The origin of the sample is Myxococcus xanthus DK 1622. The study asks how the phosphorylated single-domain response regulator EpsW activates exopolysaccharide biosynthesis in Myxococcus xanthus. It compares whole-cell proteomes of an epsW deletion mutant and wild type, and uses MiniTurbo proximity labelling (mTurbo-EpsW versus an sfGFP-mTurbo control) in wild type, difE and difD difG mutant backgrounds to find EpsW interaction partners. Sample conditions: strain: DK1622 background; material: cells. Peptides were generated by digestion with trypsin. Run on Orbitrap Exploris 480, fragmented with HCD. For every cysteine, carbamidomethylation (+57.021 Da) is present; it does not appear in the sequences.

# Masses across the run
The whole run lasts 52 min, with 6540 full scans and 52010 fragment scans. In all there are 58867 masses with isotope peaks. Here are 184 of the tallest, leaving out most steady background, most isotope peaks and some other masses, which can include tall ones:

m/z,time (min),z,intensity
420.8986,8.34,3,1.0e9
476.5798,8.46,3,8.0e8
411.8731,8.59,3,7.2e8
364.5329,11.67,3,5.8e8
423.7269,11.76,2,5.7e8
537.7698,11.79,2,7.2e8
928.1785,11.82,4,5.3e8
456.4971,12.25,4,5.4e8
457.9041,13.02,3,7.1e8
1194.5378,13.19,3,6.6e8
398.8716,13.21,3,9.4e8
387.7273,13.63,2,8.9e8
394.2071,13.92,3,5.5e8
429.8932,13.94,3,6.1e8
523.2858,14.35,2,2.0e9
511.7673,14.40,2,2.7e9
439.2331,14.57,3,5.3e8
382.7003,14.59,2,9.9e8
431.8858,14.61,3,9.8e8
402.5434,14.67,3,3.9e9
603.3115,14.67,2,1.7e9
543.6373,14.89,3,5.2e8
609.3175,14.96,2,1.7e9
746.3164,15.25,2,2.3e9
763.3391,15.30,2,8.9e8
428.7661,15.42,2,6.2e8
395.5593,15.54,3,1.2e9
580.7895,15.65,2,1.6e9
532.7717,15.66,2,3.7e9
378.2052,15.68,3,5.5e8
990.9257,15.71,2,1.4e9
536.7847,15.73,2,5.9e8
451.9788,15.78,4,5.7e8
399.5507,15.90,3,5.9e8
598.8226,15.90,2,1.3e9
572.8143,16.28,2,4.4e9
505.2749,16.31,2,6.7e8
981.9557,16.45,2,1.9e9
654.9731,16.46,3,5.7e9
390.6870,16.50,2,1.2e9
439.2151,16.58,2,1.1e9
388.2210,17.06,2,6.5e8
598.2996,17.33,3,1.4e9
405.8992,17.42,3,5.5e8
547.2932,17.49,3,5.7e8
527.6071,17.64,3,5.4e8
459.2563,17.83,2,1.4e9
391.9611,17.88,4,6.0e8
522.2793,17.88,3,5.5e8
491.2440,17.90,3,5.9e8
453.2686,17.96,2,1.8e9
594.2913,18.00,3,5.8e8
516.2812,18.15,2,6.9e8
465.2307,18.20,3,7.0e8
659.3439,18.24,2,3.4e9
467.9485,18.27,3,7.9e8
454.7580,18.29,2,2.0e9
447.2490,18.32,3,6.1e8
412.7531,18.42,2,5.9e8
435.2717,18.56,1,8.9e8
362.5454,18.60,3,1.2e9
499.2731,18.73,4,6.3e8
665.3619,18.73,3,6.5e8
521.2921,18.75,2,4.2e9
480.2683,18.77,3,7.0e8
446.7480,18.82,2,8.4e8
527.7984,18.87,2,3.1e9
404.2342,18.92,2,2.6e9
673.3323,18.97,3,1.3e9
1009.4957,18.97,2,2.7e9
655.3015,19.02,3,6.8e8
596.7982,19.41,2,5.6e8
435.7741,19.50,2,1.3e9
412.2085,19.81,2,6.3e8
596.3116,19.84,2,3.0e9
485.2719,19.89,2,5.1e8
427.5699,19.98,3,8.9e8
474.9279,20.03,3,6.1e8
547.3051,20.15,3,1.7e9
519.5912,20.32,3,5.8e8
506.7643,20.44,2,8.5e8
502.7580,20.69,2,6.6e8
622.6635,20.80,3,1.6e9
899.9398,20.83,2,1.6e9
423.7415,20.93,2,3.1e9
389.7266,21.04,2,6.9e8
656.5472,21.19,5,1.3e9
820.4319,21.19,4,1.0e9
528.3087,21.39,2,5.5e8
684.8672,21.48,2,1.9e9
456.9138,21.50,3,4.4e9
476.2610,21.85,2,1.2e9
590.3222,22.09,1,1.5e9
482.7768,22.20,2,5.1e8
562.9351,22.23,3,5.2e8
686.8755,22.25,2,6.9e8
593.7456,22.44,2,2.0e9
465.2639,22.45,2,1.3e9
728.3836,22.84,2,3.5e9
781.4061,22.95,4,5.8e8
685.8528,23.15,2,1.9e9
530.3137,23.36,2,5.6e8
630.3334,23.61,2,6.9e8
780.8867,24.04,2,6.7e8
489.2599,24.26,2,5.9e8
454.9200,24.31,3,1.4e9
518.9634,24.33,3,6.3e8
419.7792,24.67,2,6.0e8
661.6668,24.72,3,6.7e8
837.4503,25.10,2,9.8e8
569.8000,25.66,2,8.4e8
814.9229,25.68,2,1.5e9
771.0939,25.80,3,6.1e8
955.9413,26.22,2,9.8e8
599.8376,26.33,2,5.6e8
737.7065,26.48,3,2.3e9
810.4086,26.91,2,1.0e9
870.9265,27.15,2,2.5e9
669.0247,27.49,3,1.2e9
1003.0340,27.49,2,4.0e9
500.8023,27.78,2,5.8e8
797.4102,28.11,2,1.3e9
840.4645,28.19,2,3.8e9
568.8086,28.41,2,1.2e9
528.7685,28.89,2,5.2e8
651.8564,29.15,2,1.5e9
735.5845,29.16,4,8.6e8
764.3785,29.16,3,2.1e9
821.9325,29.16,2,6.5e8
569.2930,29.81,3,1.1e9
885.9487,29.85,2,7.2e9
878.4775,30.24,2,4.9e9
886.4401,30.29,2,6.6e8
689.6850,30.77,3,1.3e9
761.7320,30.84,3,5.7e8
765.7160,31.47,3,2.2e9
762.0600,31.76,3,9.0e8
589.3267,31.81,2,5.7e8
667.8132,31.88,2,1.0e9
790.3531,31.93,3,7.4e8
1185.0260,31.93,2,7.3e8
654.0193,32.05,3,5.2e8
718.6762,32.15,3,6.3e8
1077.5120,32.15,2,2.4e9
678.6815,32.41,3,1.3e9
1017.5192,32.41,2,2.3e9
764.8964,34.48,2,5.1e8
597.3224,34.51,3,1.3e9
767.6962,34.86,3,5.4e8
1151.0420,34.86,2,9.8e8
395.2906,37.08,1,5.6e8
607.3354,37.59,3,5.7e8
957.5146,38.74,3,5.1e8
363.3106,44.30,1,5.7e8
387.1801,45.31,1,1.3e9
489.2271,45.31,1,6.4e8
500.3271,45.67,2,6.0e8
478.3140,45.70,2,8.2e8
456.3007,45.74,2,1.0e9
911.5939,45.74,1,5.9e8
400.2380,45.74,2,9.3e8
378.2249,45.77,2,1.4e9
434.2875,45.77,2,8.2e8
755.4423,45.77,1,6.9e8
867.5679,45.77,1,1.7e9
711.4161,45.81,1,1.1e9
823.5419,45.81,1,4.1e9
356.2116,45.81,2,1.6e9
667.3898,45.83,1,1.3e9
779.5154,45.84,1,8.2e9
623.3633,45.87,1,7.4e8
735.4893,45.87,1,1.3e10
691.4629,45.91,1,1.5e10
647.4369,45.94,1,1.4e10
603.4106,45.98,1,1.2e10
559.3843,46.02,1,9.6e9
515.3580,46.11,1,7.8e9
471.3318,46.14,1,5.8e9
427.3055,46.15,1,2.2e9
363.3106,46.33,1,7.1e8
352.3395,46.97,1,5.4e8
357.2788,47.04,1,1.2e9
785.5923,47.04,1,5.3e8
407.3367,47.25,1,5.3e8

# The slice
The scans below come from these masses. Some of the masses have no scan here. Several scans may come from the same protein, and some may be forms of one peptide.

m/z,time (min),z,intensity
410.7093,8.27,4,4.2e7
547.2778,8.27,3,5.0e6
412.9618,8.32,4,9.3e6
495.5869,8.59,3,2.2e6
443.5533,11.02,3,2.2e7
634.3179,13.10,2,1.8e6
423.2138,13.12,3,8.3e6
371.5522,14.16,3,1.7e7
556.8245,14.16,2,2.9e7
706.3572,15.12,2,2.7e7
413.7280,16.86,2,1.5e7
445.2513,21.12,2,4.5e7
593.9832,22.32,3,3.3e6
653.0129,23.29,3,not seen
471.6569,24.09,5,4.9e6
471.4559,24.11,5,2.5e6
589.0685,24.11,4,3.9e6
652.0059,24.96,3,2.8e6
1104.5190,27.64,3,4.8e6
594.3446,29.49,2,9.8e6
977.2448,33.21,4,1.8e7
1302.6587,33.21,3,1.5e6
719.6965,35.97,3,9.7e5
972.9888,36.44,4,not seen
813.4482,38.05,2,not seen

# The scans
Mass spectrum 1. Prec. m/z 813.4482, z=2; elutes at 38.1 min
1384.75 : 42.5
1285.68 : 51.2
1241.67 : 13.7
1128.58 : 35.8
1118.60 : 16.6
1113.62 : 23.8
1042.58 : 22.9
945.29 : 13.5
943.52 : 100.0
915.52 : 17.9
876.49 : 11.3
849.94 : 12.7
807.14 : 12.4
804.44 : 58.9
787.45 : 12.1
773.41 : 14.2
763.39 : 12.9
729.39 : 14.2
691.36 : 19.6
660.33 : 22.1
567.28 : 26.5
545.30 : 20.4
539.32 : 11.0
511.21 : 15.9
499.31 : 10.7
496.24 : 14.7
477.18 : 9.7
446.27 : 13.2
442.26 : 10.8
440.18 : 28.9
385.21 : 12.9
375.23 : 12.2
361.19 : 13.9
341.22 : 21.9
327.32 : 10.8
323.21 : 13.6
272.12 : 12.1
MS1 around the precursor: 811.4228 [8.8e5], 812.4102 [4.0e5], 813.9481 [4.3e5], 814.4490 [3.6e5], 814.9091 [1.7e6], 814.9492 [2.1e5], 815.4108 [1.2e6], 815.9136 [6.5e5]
Peptide matches:
  QLVGDAVGLLDALGER	confident, 99%
Fragment annotation: 361.19 = y3 +GER; 545.30 = y5 +AL; 660.33 = y6 +D; 773.41 = y7 +L; 943.52 = y9 +GL; 1042.58 = y10 +V; 1113.62 = y11 +A; 1285.68 = y13 +GD; 1384.75 = y14 +V; 341.22 = b3 +QLV; 323.21 = b3-H2O; 496.24 = b5-NH3; 567.28 = b6-NH3; 804.44 = prec-H2O^2+; 272.12 = int. VGD; 385.21 = int. LVGD

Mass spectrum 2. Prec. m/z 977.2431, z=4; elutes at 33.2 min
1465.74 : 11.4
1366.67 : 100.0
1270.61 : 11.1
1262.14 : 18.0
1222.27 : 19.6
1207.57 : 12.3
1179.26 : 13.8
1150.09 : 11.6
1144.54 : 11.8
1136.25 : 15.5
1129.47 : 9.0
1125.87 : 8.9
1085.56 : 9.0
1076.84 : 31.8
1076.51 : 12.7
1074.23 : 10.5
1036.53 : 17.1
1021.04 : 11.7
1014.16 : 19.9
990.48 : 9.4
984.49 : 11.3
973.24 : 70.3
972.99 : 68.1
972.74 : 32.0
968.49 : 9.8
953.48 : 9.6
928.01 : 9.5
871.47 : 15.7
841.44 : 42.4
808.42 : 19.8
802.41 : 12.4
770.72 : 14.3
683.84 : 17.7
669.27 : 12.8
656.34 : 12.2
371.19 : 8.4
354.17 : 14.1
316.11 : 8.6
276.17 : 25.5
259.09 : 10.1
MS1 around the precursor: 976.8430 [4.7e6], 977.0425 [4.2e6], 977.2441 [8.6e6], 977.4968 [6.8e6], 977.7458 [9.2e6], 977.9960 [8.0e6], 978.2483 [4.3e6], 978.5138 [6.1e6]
Peptide matches:
  QLEEGELGVVERPEPAQIEHSLVPSSAAEQMFALSK	fairly confident, 90%
Fragment annotation: 953.48 = y8; 1366.67 = y13; 683.84 = y13^2+; 1465.74 = y14 +V; 1036.53 = y29^3+; 1074.23 = y30^3+ +L; 1136.25 = y32^3+ +GE; 1179.26 = y33^3+ +E; 1222.27 = y34^3+ +E; 371.19 = b3 +QLE; 354.17 = b3-NH3; 669.27 = b6-NH3; 1262.14 = b23-NH3^2+; 972.74 = prec-H2O^4+; 972.99 = prec-NH3^4+; 259.09 = int. EE; 316.11 = int. EEG; 973.24 = prec-NH3^4+ isotope

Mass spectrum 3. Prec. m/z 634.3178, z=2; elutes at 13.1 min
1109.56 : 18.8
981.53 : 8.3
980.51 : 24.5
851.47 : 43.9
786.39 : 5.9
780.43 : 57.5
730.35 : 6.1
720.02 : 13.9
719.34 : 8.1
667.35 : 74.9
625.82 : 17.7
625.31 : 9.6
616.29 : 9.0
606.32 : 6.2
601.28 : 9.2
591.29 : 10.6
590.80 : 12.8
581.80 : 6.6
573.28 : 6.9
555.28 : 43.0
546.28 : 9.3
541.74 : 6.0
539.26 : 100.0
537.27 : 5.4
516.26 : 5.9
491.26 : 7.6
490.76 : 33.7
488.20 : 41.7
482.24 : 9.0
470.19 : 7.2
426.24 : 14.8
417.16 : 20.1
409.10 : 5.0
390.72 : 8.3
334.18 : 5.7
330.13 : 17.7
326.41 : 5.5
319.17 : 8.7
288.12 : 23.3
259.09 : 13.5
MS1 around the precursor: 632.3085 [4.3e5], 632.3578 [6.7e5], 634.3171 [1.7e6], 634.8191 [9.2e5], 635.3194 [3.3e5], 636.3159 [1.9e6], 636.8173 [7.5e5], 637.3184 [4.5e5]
Peptide matches:
  SAEEALKGYSGR	confident, 99%
Fragment annotation: 319.17 = y3 +SGR; 539.26 = y5 +GY; 667.35 = y6 +K; 334.18 = y6^2+; 780.43 = y7 +L; 390.72 = y7^2+; 851.47 = y8 +A; 426.24 = y8^2+; 980.51 = y9 +E; 490.76 = y9^2+; 1109.56 = y10 +E; 555.28 = y10^2+; 590.80 = y11^2+ +A; 288.12 = b3 +SAE; 417.16 = b4 +E; 488.20 = b5 +A; 601.28 = b6 +L; 786.39 = b8 +KG; 546.28 = y10-H2O^2+; 470.19 = b5-H2O; 625.31 = prec-H2O^2+; 259.09 = int. EE; 330.13 = int. AEE

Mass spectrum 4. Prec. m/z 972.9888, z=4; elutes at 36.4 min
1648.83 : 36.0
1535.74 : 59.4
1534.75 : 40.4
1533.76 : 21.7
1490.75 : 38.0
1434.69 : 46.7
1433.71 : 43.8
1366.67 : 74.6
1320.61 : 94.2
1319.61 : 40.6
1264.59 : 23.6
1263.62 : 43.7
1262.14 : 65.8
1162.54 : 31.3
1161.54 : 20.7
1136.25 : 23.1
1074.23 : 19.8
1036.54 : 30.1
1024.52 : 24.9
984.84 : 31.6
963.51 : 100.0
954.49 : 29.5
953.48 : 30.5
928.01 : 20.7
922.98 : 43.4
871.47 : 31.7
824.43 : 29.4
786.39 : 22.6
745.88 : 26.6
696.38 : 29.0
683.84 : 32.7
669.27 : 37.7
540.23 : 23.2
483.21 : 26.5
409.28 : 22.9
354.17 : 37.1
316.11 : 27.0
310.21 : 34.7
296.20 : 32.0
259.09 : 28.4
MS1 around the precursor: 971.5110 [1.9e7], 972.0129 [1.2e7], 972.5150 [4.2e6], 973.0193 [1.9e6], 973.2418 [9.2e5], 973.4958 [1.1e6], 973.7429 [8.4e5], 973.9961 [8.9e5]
Against scan 2, the neutral mass is about 17.02 Da lighter. Shared peaks include scan 2's y8, y13, y13^2+, y29^3+, y30^3+ and y32^3+. Shifted by that mass: scan 2's b3 to 354.17.
Peptide matches:
  [Gln->pyro-Glu]-QLEEGELGVVERPEPAQIEHSLVPSSAAEQMFALSK	fairly confident, 90%
Fragment annotation: 696.38 = y6; 824.43 = y7 +Q; 953.48 = y8 +E; 1024.52 = y9 +A; 1366.67 = y13; 683.84 = y13^2+; 1036.54 = y29^3+; 1074.23 = y30^3+ +L; 1136.25 = y32^3+ +GE; 354.17 = b3 +[Gln->pyro-Glu]-QLE; 483.21 = b4 +E; 540.23 = b5 +G; 669.27 = b6 +E; 1262.14 = b23^2+; 1648.83 = y16-NH3; 310.21 = int. LVP; 316.11 = int. EEG

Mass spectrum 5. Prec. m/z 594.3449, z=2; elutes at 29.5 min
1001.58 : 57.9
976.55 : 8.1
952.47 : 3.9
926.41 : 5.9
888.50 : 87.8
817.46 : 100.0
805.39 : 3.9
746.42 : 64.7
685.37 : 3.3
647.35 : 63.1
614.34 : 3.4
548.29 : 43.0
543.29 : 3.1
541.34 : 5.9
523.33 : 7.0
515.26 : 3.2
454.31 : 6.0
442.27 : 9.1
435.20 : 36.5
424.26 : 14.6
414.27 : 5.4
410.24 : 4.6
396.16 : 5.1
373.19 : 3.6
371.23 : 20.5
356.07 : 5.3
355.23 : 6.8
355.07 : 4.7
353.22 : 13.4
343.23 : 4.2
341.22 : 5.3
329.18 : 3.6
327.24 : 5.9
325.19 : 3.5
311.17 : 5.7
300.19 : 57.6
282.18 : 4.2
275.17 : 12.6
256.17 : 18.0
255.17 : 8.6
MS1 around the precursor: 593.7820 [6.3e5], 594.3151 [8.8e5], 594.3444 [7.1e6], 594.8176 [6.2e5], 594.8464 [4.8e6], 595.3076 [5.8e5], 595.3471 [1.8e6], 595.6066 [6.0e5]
Peptide matches:
  SVLAAVVLCAGK	confident, 99%
Fragment annotation: 275.17 = y3 +AGK; 435.20 = y4 +C; 548.29 = y5 +L; 647.35 = y6 +V; 746.42 = y7 +V; 817.46 = y8 +A; 888.50 = y9 +A; 1001.58 = y10 +L; 300.19 = b3 +SVL; 371.23 = b4 +A; 442.27 = b5 +A; 541.34 = b6 +V; 282.18 = b3-H2O; 353.22 = b4-H2O; 424.26 = b5-H2O; 523.33 = b6-H2O; 343.23 = a4; 414.27 = a5; 256.17 = int. LAA; 341.22 = int. AAVV; 355.23 = int. VLAA; 373.19 = int. VLC

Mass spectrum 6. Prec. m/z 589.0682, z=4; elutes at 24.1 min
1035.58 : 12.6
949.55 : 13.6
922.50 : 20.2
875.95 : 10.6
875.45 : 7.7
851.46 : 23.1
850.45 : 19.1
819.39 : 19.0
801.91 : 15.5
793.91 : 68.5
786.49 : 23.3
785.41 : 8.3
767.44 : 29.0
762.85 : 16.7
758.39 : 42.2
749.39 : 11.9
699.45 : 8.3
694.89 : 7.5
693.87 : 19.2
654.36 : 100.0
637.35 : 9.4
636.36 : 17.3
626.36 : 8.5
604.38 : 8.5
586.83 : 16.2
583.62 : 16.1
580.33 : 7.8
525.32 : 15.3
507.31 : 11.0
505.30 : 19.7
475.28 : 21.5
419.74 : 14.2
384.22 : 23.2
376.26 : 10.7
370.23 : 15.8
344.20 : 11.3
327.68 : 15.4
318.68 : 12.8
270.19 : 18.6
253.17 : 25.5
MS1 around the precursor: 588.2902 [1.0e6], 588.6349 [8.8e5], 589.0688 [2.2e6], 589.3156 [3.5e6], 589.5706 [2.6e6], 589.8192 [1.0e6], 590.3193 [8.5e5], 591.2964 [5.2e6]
Peptide matches:
  LRPGTELAEDVHLGNFVETKK	confident, 99%
Fragment annotation: 376.26 = y3 +TKK; 505.30 = y4 +E; 922.50 = y8; 1035.58 = y9 +L; 586.83 = y10^2+ +H; 636.36 = y11^2+ +V; 693.87 = y12^2+ +D; 758.39 = y13^2+ +E; 793.91 = y14^2+ +A; 850.45 = y15^2+ +L; 270.19 = b2 +LR; 525.32 = b5 +PGT; 654.36 = b6 +E; 327.68 = b6^2+; 767.44 = b7 +L; 384.22 = b7^2+; 419.74 = b8^2+ +A; 801.91 = b15^2+; 875.45 = b16^2+ +F; 749.39 = y13-H2O^2+; 253.17 = b2-NH3; 507.31 = b5-H2O; 318.68 = b6-H2O^2+; 626.36 = a6

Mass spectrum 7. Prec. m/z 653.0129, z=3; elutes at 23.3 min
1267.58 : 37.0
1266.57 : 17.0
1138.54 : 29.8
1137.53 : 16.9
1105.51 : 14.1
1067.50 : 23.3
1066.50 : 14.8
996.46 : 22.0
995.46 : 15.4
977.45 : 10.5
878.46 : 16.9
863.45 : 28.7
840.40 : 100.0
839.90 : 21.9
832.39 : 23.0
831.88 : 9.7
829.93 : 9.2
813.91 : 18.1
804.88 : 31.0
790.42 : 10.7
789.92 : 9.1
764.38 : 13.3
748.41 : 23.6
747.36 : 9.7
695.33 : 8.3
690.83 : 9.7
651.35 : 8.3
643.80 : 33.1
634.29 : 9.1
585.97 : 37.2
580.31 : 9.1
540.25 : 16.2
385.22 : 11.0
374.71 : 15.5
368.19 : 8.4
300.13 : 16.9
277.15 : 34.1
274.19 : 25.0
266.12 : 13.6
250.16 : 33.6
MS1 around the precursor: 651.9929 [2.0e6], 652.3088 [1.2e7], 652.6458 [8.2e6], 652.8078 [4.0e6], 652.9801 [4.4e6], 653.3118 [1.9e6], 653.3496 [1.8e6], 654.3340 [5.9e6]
Peptide matches:
  HQLPALAAAGYHAVAPDVR	tentative, 60%
  another sequence or form	tentative, 40%
Fragment annotation: 274.19 = y2 +VR; 789.92 = y16^2+; 266.12 = b2 +HQ; 651.35 = b13^2+; 790.42 = y16^2+ isotope

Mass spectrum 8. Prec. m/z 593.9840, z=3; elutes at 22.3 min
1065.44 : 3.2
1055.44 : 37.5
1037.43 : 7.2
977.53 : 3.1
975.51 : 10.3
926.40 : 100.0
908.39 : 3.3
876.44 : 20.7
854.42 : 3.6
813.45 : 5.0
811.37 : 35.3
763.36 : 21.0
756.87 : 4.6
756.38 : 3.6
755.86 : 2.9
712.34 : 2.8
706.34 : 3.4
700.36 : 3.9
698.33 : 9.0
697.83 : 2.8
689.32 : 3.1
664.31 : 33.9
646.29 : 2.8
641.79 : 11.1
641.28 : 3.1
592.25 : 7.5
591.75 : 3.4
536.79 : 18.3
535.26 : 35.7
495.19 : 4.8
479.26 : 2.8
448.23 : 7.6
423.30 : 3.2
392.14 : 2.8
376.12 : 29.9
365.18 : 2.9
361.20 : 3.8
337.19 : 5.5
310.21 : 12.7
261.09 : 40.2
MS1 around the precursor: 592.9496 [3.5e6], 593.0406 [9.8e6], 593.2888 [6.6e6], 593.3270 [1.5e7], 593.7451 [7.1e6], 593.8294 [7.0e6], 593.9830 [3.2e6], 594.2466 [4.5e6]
Peptide matches:
  RETLEALLAAHDQAGGK	fairly confident, 90%
Fragment annotation: 712.34 = y7; 854.42 = y9 +AA; 700.36 = b6; 813.45 = b7 +L
Probable co-eluting peptide: MEDFESSWR (2+), giving 261.09 = b2; 361.20 = y2; 376.12 = b3; 448.23 = y3; 535.26 = y4; 664.31 = y5; 811.37 = y6; 926.40 = y7; 1055.44 = y8

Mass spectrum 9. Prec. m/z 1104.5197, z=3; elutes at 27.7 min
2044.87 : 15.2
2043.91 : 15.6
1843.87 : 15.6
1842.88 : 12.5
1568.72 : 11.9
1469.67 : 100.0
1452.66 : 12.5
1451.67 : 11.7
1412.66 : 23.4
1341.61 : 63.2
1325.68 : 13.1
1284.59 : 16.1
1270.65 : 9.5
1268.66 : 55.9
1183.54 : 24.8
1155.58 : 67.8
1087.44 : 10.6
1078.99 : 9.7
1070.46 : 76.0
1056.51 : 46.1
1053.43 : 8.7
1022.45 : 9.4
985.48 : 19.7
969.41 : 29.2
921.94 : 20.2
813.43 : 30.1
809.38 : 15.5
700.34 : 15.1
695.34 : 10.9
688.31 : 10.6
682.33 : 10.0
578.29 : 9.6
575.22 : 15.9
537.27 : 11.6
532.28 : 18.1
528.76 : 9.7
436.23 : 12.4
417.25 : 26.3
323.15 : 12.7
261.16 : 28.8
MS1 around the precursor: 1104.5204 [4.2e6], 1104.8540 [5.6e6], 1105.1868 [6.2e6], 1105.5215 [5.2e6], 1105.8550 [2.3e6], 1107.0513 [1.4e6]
Peptide matches:
  ANHLTYLGDAVIGSGCNVGAGTITCNYDGVNK	confident, 99%
Fragment annotation: 261.16 = y2 +NK; 417.25 = y4 +GV; 532.28 = y5 +D; 695.34 = y6 +Y; 809.38 = y7 +N; 969.41 = y8 +C; 1070.46 = y9 +T; 1183.54 = y10 +I; 1284.59 = y11 +T; 1341.61 = y12 +G; 1412.66 = y13 +A; 1469.67 = y14 +G; 1568.72 = y15 +V; 2043.91 = y20; 1022.45 = y20^2+; 1078.99 = y21^2+ +I; 323.15 = b3 +ANH; 436.23 = b4 +L; 537.27 = b5 +T; 700.34 = b6 +Y; 813.43 = b7 +L; 985.48 = b9 +GD; 1056.51 = b10 +A; 528.76 = b10^2+; 1155.58 = b11 +V; 578.29 = b11^2+; 1268.66 = b12 +I; 1325.68 = b13 +G; 1842.88 = b18; 921.94 = b18^2+; 1053.43 = y9-NH3; 1451.67 = y14-H2O; 1452.66 = y14-NH3; 682.33 = b6-H2O

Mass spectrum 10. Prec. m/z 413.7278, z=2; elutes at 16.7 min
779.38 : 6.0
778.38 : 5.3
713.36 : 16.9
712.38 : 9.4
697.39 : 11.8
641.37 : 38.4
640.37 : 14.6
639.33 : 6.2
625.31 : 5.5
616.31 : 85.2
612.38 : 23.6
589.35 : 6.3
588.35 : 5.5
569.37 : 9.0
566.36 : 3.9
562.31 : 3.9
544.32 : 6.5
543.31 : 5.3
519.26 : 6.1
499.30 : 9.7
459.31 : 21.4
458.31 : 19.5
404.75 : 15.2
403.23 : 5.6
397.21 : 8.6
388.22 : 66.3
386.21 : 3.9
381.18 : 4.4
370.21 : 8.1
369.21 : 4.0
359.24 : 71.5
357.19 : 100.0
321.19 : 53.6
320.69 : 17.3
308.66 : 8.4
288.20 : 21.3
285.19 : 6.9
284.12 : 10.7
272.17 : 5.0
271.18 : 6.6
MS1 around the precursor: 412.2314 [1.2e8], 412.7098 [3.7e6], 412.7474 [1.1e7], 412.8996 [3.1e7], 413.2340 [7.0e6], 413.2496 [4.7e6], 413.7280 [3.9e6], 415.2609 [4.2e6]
Peptide matches:
  LPPMPGSK	fairly confident, 85%
  another sequence or form	doubtful, 15%
Fragment annotation: 388.22 = y4; 519.26 = y5 +M; 616.31 = y6 +P; 308.66 = y6^2+; 713.36 = y7 +P; 357.19 = y7^2+; 370.21 = y4-H2O

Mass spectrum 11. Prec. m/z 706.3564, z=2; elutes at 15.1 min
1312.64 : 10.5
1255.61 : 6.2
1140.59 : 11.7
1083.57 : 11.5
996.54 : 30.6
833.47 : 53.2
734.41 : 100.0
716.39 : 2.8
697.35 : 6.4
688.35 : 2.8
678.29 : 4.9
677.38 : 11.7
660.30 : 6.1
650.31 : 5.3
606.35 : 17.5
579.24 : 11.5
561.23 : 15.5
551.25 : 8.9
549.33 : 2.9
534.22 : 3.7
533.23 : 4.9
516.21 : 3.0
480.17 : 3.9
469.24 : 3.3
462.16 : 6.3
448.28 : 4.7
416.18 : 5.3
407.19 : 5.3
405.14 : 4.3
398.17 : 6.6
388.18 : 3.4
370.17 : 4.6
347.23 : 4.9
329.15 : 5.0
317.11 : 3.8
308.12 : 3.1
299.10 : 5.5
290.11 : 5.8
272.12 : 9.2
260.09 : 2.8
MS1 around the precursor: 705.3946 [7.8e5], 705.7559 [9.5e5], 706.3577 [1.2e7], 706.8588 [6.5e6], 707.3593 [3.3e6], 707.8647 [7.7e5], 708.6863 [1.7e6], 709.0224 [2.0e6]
Peptide matches:
  VGDGSYVGAGTTVTK	confident, 99%
Fragment annotation: 347.23 = y3 +VTK; 448.28 = y4 +T; 606.35 = y6 +GT; 677.38 = y7 +A; 734.41 = y8 +G; 833.47 = y9 +V; 996.54 = y10 +Y; 1083.57 = y11 +S; 1140.59 = y12 +G; 1255.61 = y13 +D; 1312.64 = y14 +G; 272.12 = b3 +VGD; 329.15 = b4 +G; 416.18 = b5 +S; 579.24 = b6 +Y; 716.39 = y8-H2O; 398.17 = b5-H2O; 561.23 = b6-H2O; 660.30 = b7-H2O; 388.18 = a5; 551.25 = a6; 697.35 = prec-H2O^2+; 260.09 = int. DGS; 290.11 = int. GSY-H2O; 308.12 = int. GSY; 317.11 = int. GDGS; 407.19 = int. GSYV

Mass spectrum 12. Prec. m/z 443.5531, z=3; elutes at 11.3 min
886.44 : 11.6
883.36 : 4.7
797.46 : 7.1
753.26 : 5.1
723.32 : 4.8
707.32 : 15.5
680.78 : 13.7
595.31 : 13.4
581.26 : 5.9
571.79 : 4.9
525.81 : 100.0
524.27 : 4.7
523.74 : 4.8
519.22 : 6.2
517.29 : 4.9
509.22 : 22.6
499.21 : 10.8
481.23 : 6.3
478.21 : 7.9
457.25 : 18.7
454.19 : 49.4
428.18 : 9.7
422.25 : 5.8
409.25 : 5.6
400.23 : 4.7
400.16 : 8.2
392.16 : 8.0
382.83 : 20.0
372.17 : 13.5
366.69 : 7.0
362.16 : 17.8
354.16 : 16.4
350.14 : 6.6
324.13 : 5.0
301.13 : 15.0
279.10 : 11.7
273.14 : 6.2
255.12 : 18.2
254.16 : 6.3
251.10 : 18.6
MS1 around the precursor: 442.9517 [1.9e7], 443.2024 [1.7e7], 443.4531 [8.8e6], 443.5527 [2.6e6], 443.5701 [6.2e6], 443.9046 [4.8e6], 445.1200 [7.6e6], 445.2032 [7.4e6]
Peptide matches:
  EGGGRPGGGFGGAPR	tentative, 60%
  another sequence or form	tentative, 40%
Fragment annotation: 400.23 = y4; 457.25 = y5 +G; 571.79 = y13^2+; 254.16 = y2-H2O; 707.32 = b9-H2O

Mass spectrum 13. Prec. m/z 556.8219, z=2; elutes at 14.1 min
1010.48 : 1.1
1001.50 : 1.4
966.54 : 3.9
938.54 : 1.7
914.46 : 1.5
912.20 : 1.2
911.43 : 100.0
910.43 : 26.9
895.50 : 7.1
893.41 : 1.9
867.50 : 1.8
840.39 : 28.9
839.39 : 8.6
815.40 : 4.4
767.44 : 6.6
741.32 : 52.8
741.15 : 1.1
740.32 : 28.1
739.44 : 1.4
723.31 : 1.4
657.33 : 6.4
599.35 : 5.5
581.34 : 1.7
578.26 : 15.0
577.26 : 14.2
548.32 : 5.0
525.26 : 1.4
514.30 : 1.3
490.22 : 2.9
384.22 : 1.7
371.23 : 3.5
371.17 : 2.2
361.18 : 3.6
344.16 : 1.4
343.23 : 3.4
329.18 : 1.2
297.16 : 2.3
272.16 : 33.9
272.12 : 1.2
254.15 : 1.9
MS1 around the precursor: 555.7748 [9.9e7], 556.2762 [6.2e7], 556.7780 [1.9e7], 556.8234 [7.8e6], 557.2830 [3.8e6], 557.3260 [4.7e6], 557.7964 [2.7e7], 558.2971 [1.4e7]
Peptide matches:
  RLELSPAQAK	fairly confident, 90%
Fragment annotation: 514.30 = y5; 599.35 = b5; 767.44 = b7 +PA; 384.22 = b7^2+; 895.50 = b8 +Q; 966.54 = b9 +A; 329.18 = y3-NH3; 938.54 = y9-H2O; 581.34 = b5-H2O; 739.44 = a7; 548.32 = prec-NH3^2+

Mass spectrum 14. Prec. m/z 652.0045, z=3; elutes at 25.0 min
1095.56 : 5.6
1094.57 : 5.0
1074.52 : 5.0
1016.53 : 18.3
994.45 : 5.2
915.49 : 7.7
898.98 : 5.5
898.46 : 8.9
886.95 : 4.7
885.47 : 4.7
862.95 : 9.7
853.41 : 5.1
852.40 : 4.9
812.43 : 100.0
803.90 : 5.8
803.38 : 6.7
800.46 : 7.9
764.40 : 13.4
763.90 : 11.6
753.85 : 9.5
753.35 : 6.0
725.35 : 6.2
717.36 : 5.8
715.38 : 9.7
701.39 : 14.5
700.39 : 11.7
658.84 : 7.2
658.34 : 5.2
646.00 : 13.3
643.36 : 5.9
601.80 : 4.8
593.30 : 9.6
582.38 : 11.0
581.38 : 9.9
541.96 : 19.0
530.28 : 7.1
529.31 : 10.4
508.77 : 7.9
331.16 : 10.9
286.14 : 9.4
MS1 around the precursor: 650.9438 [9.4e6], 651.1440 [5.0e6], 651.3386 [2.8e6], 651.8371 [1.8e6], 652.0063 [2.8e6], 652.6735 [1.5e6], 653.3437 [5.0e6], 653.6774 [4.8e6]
Peptide matches:
  GTATPFERPPELEPSLGR	fairly confident, 90%
Fragment annotation: 529.31 = y5; 658.34 = y6 +E; 1094.57 = y10; 763.90 = y13^2+ +FER; 812.43 = y14^2+ +P; 862.95 = y15^2+ +T; 898.46 = y16^2+ +A; 331.16 = b4; 646.00 = prec-H2O^3+; 764.40 = y13^2+ isotope

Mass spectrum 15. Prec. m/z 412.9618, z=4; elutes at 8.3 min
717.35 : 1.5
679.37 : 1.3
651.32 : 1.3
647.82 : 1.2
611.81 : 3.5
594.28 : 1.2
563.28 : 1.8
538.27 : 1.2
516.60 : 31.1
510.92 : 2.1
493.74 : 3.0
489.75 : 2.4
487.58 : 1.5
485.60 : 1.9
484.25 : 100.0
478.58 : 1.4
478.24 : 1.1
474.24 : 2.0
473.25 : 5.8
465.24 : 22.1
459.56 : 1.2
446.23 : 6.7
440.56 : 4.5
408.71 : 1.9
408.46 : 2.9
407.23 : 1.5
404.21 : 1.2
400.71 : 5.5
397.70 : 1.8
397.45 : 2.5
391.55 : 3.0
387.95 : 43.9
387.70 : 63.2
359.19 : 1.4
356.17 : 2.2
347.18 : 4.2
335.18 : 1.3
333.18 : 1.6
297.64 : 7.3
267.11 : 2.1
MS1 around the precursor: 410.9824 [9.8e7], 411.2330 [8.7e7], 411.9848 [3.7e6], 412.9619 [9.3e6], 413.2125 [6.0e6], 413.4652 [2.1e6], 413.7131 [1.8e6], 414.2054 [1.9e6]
Peptide matches:
  TPGGPPRGEGGGRPSGGR	fairly confident, 90%
Fragment annotation: 473.25 = y5; 400.71 = y9^2+; 493.74 = y11^2+ +GE; 446.23 = y14^3+ +PPR; 465.24 = y15^3+ +G; 484.25 = y16^3+ +G; 516.60 = y17^3+ +P; 387.70 = y17^4+; 335.18 = y7-NH3^2+; 563.28 = y12-NH3^2+; 611.81 = y13-NH3^2+; 717.35 = y16-NH3^2+; 408.46 = prec-H2O^4+; 408.71 = prec-NH3^4+; 387.95 = y17^4+ isotope

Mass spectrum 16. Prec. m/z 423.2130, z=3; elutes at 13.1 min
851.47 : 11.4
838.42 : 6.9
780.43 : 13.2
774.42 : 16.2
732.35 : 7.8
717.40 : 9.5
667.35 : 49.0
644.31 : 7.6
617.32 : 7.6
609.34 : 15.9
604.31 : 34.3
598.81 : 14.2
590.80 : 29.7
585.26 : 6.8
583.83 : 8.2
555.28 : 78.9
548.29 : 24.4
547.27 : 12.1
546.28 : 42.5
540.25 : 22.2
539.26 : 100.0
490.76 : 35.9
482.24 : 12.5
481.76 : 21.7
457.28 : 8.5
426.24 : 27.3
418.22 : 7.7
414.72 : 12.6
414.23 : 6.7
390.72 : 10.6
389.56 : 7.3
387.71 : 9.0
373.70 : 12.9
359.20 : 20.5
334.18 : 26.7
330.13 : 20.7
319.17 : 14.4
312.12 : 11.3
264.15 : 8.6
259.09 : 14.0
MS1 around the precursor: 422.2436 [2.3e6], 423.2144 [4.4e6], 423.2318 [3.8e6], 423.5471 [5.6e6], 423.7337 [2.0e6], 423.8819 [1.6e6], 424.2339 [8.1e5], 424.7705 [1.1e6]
Same neutral mass as scan 3, at another charge and at about the same time. Recurring here: scan 3's y6^2+, y7, y7^2+, y8, y8^2+, y9^2+, y10^2+ and y11^2+.
Peptide matches:
  SAEEALKGYSGR	confident, 99%
Fragment annotation: 319.17 = y3 +SGR; 482.24 = y4 +Y; 539.26 = y5 +G; 667.35 = y6 +K; 334.18 = y6^2+; 780.43 = y7 +L; 390.72 = y7^2+; 851.47 = y8 +A; 426.24 = y8^2+; 490.76 = y9^2+ +E; 555.28 = y10^2+ +E; 590.80 = y11^2+ +A; 481.76 = y9-H2O^2+; 546.28 = y10-H2O^2+; 259.09 = int. EE; 312.12 = int. AEE-H2O; 330.13 = int. AEE

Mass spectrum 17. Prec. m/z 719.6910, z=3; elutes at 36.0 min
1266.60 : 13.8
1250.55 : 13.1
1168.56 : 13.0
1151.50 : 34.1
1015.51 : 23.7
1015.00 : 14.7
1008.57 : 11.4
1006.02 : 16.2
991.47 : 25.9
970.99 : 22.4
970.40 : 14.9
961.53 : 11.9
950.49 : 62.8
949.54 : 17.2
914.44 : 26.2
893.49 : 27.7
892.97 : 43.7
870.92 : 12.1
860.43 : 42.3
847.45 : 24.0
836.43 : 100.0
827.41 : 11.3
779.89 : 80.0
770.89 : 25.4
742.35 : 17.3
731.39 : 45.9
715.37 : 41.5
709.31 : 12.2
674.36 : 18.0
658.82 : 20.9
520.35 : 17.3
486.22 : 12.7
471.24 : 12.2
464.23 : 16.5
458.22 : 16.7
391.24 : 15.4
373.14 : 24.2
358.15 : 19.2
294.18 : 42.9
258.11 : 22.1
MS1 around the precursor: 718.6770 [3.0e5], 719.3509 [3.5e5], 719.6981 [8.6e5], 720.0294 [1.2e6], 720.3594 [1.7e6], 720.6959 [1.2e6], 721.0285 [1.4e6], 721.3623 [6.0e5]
Peptide matches:
  GAEDLLELDDHSGAVDLLFK	fairly confident, 90%
Fragment annotation: 294.18 = y2 +FK; 520.35 = y4 +LL; 949.54 = y9; 658.82 = y12^2+ +DDH; 715.37 = y13^2+ +L; 779.89 = y14^2+ +E; 836.43 = y15^2+ +L; 892.97 = y16^2+ +L; 950.49 = y17^2+ +D; 1015.00 = y18^2+ +E; 258.11 = b3 +GAE; 373.14 = b4 +D; 486.22 = b5 +L; 770.89 = y14-H2O^2+; 827.41 = y15-H2O^2+; 1006.02 = y18-H2O^2+; 458.22 = a5; 471.24 = int. EDLL
Probable co-eluting peptide: EVAPGLGTALVCMEGPIMASR (3+), giving 464.23 = y4; 674.36 = y6; 731.39 = y7; 860.43 = y8; 991.47 = y9; 1008.57 = b11; 1151.50 = y10

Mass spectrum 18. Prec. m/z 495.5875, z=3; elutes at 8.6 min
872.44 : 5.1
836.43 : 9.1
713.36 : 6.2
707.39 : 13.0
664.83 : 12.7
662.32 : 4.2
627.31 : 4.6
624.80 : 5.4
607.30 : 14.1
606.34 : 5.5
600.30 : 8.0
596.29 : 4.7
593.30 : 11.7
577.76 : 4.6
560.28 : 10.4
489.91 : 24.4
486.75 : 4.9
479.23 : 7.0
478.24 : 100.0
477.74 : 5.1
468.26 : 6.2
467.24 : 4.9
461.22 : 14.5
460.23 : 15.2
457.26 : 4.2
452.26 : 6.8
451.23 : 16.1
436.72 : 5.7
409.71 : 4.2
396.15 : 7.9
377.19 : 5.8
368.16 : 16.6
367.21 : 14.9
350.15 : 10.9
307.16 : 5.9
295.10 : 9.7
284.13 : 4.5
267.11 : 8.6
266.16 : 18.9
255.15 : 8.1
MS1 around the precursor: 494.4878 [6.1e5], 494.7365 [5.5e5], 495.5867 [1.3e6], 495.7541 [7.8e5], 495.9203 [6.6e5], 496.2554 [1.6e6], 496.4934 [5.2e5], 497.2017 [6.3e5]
Peptide matches:
  REGGGRPGGGFGGAPR	fairly confident, 90%
Fragment annotation: 457.26 = y5; 872.44 = y10; 436.72 = y10^2+; 600.30 = y14^2+; 664.83 = y15^2+ +E; 307.16 = b6^2+; 607.30 = b14^2+; 255.15 = y2-NH3; 596.29 = b6-NH3; 489.91 = prec-NH3^3+

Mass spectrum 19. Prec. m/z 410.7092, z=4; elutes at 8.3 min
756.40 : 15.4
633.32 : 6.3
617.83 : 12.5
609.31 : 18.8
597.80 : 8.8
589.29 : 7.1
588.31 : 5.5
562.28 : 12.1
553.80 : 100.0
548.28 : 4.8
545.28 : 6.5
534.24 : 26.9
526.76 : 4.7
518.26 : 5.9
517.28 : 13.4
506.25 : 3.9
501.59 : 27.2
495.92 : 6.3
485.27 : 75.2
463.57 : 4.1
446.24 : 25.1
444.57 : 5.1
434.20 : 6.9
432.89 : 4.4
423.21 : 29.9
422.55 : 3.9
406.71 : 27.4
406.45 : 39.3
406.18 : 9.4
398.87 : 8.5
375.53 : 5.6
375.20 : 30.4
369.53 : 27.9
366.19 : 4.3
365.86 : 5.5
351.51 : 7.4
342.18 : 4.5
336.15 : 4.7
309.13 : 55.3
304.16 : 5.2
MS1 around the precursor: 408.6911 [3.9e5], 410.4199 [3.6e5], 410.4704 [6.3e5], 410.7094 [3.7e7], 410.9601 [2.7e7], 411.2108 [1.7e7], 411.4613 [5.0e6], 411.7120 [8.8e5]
Peptide matches:
  HGGGPQHGRPAAAAAER	confident, 99%
Fragment annotation: 304.16 = y2 +ER; 375.20 = y3 +A; 446.24 = y4 +A; 517.28 = y5 +A; 588.31 = y6 +A; 756.40 = y8 +PA; 485.27 = y10^2+ +GR; 553.80 = y11^2+ +H; 369.53 = y11^3+; 617.83 = y12^2+ +Q; 444.57 = y13^3+ +P; 463.57 = y14^3+ +G; 501.59 = y16^3+ +GG; 309.13 = b4; 406.18 = b5 +P; 534.24 = b6 +Q; 336.15 = b7^2+ +H; 526.76 = b11^2+; 351.51 = b11^3+; 562.28 = b12^2+ +A; 597.80 = b13^2+ +A; 398.87 = b13^3+; 633.32 = b14^2+ +A; 422.55 = b14^3+; 545.28 = y11-NH3^2+; 609.31 = y12-NH3^2+; 434.20 = b9-NH3^2+; 506.25 = a6; 406.45 = prec-NH3^4+; 406.71 = prec-NH3^4+ isotope

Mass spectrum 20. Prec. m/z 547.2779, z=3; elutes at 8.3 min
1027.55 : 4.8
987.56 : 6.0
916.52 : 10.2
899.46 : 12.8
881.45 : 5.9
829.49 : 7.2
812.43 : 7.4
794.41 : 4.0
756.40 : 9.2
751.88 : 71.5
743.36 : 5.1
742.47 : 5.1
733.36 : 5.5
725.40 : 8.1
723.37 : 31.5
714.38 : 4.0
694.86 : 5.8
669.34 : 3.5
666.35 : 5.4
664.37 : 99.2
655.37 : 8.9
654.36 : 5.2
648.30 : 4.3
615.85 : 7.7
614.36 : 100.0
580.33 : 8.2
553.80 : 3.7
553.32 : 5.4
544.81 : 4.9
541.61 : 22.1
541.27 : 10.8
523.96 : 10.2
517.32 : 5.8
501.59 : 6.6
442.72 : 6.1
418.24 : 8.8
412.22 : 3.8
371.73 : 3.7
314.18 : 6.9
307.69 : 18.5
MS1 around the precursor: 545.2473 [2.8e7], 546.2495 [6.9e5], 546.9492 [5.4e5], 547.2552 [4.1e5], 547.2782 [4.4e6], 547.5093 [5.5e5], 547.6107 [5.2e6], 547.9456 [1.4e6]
Same neutral mass as scan 19, at another charge and at about the same time. Shared peaks include scan 19's y8, y11^2+ and y16^3+.
Peptide matches:
  HGGGPQHGRPAAAAAER	fairly confident, 90%
Fragment annotation: 756.40 = y8; 553.80 = y11^2+ +HGR; 666.35 = y13^2+ +PQ; 694.86 = y14^2+ +G; 723.37 = y15^2+ +G; 751.88 = y16^2+ +G; 501.59 = y16^3+; 442.72 = b9^2+; 733.36 = b16^2+; 541.27 = prec-H2O^3+; 541.61 = prec-NH3^3+
Probable co-eluting peptide: AGGKPAATASSKPVAATR (3+), giving 314.18 = b4; 418.24 = y4; 614.36 = y6; 654.36 = b8; 725.40 = b9; 812.43 = b10; 829.49 = y8; 899.46 = b11; 916.52 = y9; 987.56 = y10; 1027.55 = b12

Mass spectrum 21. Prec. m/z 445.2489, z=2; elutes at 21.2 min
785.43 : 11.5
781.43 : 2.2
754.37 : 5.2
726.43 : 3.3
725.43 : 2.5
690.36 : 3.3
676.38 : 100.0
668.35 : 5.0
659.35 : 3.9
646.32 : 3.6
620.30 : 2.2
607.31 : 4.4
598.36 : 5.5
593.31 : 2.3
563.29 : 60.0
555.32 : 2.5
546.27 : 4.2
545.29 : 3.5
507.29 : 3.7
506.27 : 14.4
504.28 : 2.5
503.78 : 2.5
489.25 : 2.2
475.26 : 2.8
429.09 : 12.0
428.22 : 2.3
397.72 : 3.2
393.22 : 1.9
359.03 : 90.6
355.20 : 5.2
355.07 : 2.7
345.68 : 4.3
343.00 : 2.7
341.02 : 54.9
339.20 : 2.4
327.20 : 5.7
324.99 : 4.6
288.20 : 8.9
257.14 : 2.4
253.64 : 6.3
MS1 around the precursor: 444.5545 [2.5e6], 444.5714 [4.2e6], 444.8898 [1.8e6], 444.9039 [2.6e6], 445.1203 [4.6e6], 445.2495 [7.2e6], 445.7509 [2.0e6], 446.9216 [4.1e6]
Peptide matches:
  NVIGPFSR	fairly confident, 90%
Fragment annotation: 506.27 = y4; 253.64 = y4^2+; 563.29 = y5 +G; 676.38 = y6 +I; 327.20 = b3 +NVI; 489.25 = y4-NH3; 545.29 = y5-H2O; 546.27 = y5-NH3; 659.35 = y6-NH3

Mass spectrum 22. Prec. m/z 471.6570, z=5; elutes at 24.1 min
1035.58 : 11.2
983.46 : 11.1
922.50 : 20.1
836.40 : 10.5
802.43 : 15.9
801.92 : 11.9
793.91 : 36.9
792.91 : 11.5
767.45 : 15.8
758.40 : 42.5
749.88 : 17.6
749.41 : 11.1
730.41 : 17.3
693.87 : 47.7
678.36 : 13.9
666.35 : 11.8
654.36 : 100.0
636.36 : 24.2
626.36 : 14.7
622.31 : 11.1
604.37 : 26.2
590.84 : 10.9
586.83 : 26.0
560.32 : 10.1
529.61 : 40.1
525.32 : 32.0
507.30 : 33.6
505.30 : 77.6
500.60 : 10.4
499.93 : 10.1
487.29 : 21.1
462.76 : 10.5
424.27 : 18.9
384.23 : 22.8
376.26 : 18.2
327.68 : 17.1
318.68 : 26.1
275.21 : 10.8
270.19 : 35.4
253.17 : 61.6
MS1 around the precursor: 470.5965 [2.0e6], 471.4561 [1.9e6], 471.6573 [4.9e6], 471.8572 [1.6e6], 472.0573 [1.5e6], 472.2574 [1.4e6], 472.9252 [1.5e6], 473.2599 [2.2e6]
Peptide matches:
  LRPGTELAEDVHLGNFVETKK picked at isotope +1	confident, 99%
Fragment annotation: 275.21 = y2 +KK; 376.26 = y3 +T; 505.30 = y4 +E; 604.37 = y5 +V; 922.50 = y8 +GNF; 1035.58 = y9 +L; 586.83 = y10^2+ +H; 636.36 = y11^2+ +V; 693.87 = y12^2+ +D; 758.40 = y13^2+ +E; 793.91 = y14^2+ +A; 529.61 = y14^3+; 270.19 = b2 +LR; 424.27 = b4 +PG; 525.32 = b5 +T; 654.36 = b6 +E; 327.68 = b6^2+; 767.45 = b7 +L; 384.23 = b7^2+; 801.92 = b15^2+; 487.29 = y4-H2O; 749.88 = y13-NH3^2+; 253.17 = b2-NH3; 507.30 = b5-H2O; 318.68 = b6-H2O^2+; 792.91 = b15-H2O^2+; 626.36 = a6; 802.43 = b15^2+ isotope

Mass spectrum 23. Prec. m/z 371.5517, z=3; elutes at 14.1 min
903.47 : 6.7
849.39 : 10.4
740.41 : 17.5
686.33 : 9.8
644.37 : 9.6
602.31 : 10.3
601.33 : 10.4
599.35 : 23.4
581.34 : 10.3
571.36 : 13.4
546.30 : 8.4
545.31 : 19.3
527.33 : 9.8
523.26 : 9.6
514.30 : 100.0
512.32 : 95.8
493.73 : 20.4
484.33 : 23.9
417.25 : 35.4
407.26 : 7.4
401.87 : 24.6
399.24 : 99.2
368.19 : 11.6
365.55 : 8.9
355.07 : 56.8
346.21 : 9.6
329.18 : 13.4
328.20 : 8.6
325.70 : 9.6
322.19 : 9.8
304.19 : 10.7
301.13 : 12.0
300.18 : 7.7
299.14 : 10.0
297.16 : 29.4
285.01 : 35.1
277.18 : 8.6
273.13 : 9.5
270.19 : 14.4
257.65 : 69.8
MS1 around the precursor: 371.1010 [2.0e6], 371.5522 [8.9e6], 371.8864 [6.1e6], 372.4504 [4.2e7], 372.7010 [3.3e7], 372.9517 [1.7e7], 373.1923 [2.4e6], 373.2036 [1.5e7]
Peptide matches:
  RLELSPAQAK	confident, 99%
Fragment annotation: 346.21 = y3 +QAK; 417.25 = y4 +A; 514.30 = y5 +P; 257.65 = y5^2+; 601.33 = y6 +S; 270.19 = b2 +RL; 399.24 = b3 +E; 512.32 = b4 +L; 599.35 = b5 +S; 300.18 = b5^2+; 328.20 = y3-H2O; 329.18 = y3-NH3; 581.34 = b5-H2O; 484.33 = a4; 571.36 = a5; 365.55 = prec-H2O^3+; 297.16 = int. PAQ; 368.19 = int. PAQA

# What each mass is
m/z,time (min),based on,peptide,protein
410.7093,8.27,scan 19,HGGGPQHGRPAAAAAER,DUF2058 family protein (Q1DCE9)
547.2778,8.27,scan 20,HGGGPQHGRPAAAAAER,DUF2058 family protein (Q1DCE9)
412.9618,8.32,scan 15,TPGGPPRGEGGGRPSGGR,DUF2058 family protein (Q1DCE9)
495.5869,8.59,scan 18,REGGGRPGGGFGGAPR,DUF2058 family protein (Q1DCE9)
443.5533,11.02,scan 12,EGGGRPGGGFGGAPR (uncertain),"DUF2058 family protein (Q1DCE9), if the peptide is right"
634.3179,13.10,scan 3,SAEEALKGYSGR,glmU
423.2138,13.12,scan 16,SAEEALKGYSGR,glmU
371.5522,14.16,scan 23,RLELSPAQAK,DUF2058 family protein (Q1DCE9)
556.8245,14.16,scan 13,RLELSPAQAK,DUF2058 family protein (Q1DCE9)
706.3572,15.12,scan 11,VGDGSYVGAGTTVTK,glmU
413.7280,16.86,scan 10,LPPMPGSK,DUF2058 family protein (Q1DCE9)
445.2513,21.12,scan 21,NVIGPFSR,glmU
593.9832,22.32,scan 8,RETLEALLAAHDQAGGK,glmU
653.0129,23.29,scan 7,HQLPALAAAGYHAVAPDVR (uncertain),"Epoxide hydrolase (Q1DBS7), if the peptide is right"
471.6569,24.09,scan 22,LRPGTELAEDVHLGNFVETKK picked at isotope +1,glmU
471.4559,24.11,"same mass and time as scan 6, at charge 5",LRPGTELAEDVHLGNFVETKK,glmU
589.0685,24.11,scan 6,LRPGTELAEDVHLGNFVETKK,glmU
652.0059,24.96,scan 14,GTATPFERPPELEPSLGR,TPR domain protein (Q1D7Z7)
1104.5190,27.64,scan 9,ANHLTYLGDAVIGSGCNVGAGTITCNYDGVNK,glmU
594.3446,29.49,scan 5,SVLAAVVLCAGK,glmU
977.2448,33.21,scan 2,QLEEGELGVVERPEPAQIEHSLVPSSAAEQMFALSK,DUF2058 family protein (Q1DCE9)
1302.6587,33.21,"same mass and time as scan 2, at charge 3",QLEEGELGVVERPEPAQIEHSLVPSSAAEQMFALSK,DUF2058 family protein (Q1DCE9)
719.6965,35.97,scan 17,GAEDLLELDDHSGAVDLLFK,TPR domain protein (Q1D7Z7)
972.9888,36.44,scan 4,[Gln->pyro-Glu]-QLEEGELGVVERPEPAQIEHSLVPSSAAEQMFALSK,DUF2058 family protein (Q1DCE9)
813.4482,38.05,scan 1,QLVGDAVGLLDALGER,Epoxide hydrolase (Q1DBS7)

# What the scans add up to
- Scans 2, 4, 10, 13, 15, 18, 19, 20 and 23: 6 peptides of DUF2058 family protein (MXAN_1417, Q1DCE9). These scans cover residues 56-73, 78-110, 115-122 and 168-213 of its 292 residues. Scan 12 may belong here too.
- Scans 3, 5, 6, 8, 9, 11, 16, 21 and 22: 7 peptides of Bifunctional protein GlmU (glmU, Q1DCI1). These scans cover residues 2-13, 90-101, 114-130, 327-355, 364-395 and 418-432 of its 466 residues.
- Scans 14 and 17: 2 peptides of TPR domain protein (MXAN_3017, Q1D7Z7). These scans cover residues 56-73 and 177-196 of its 294 residues.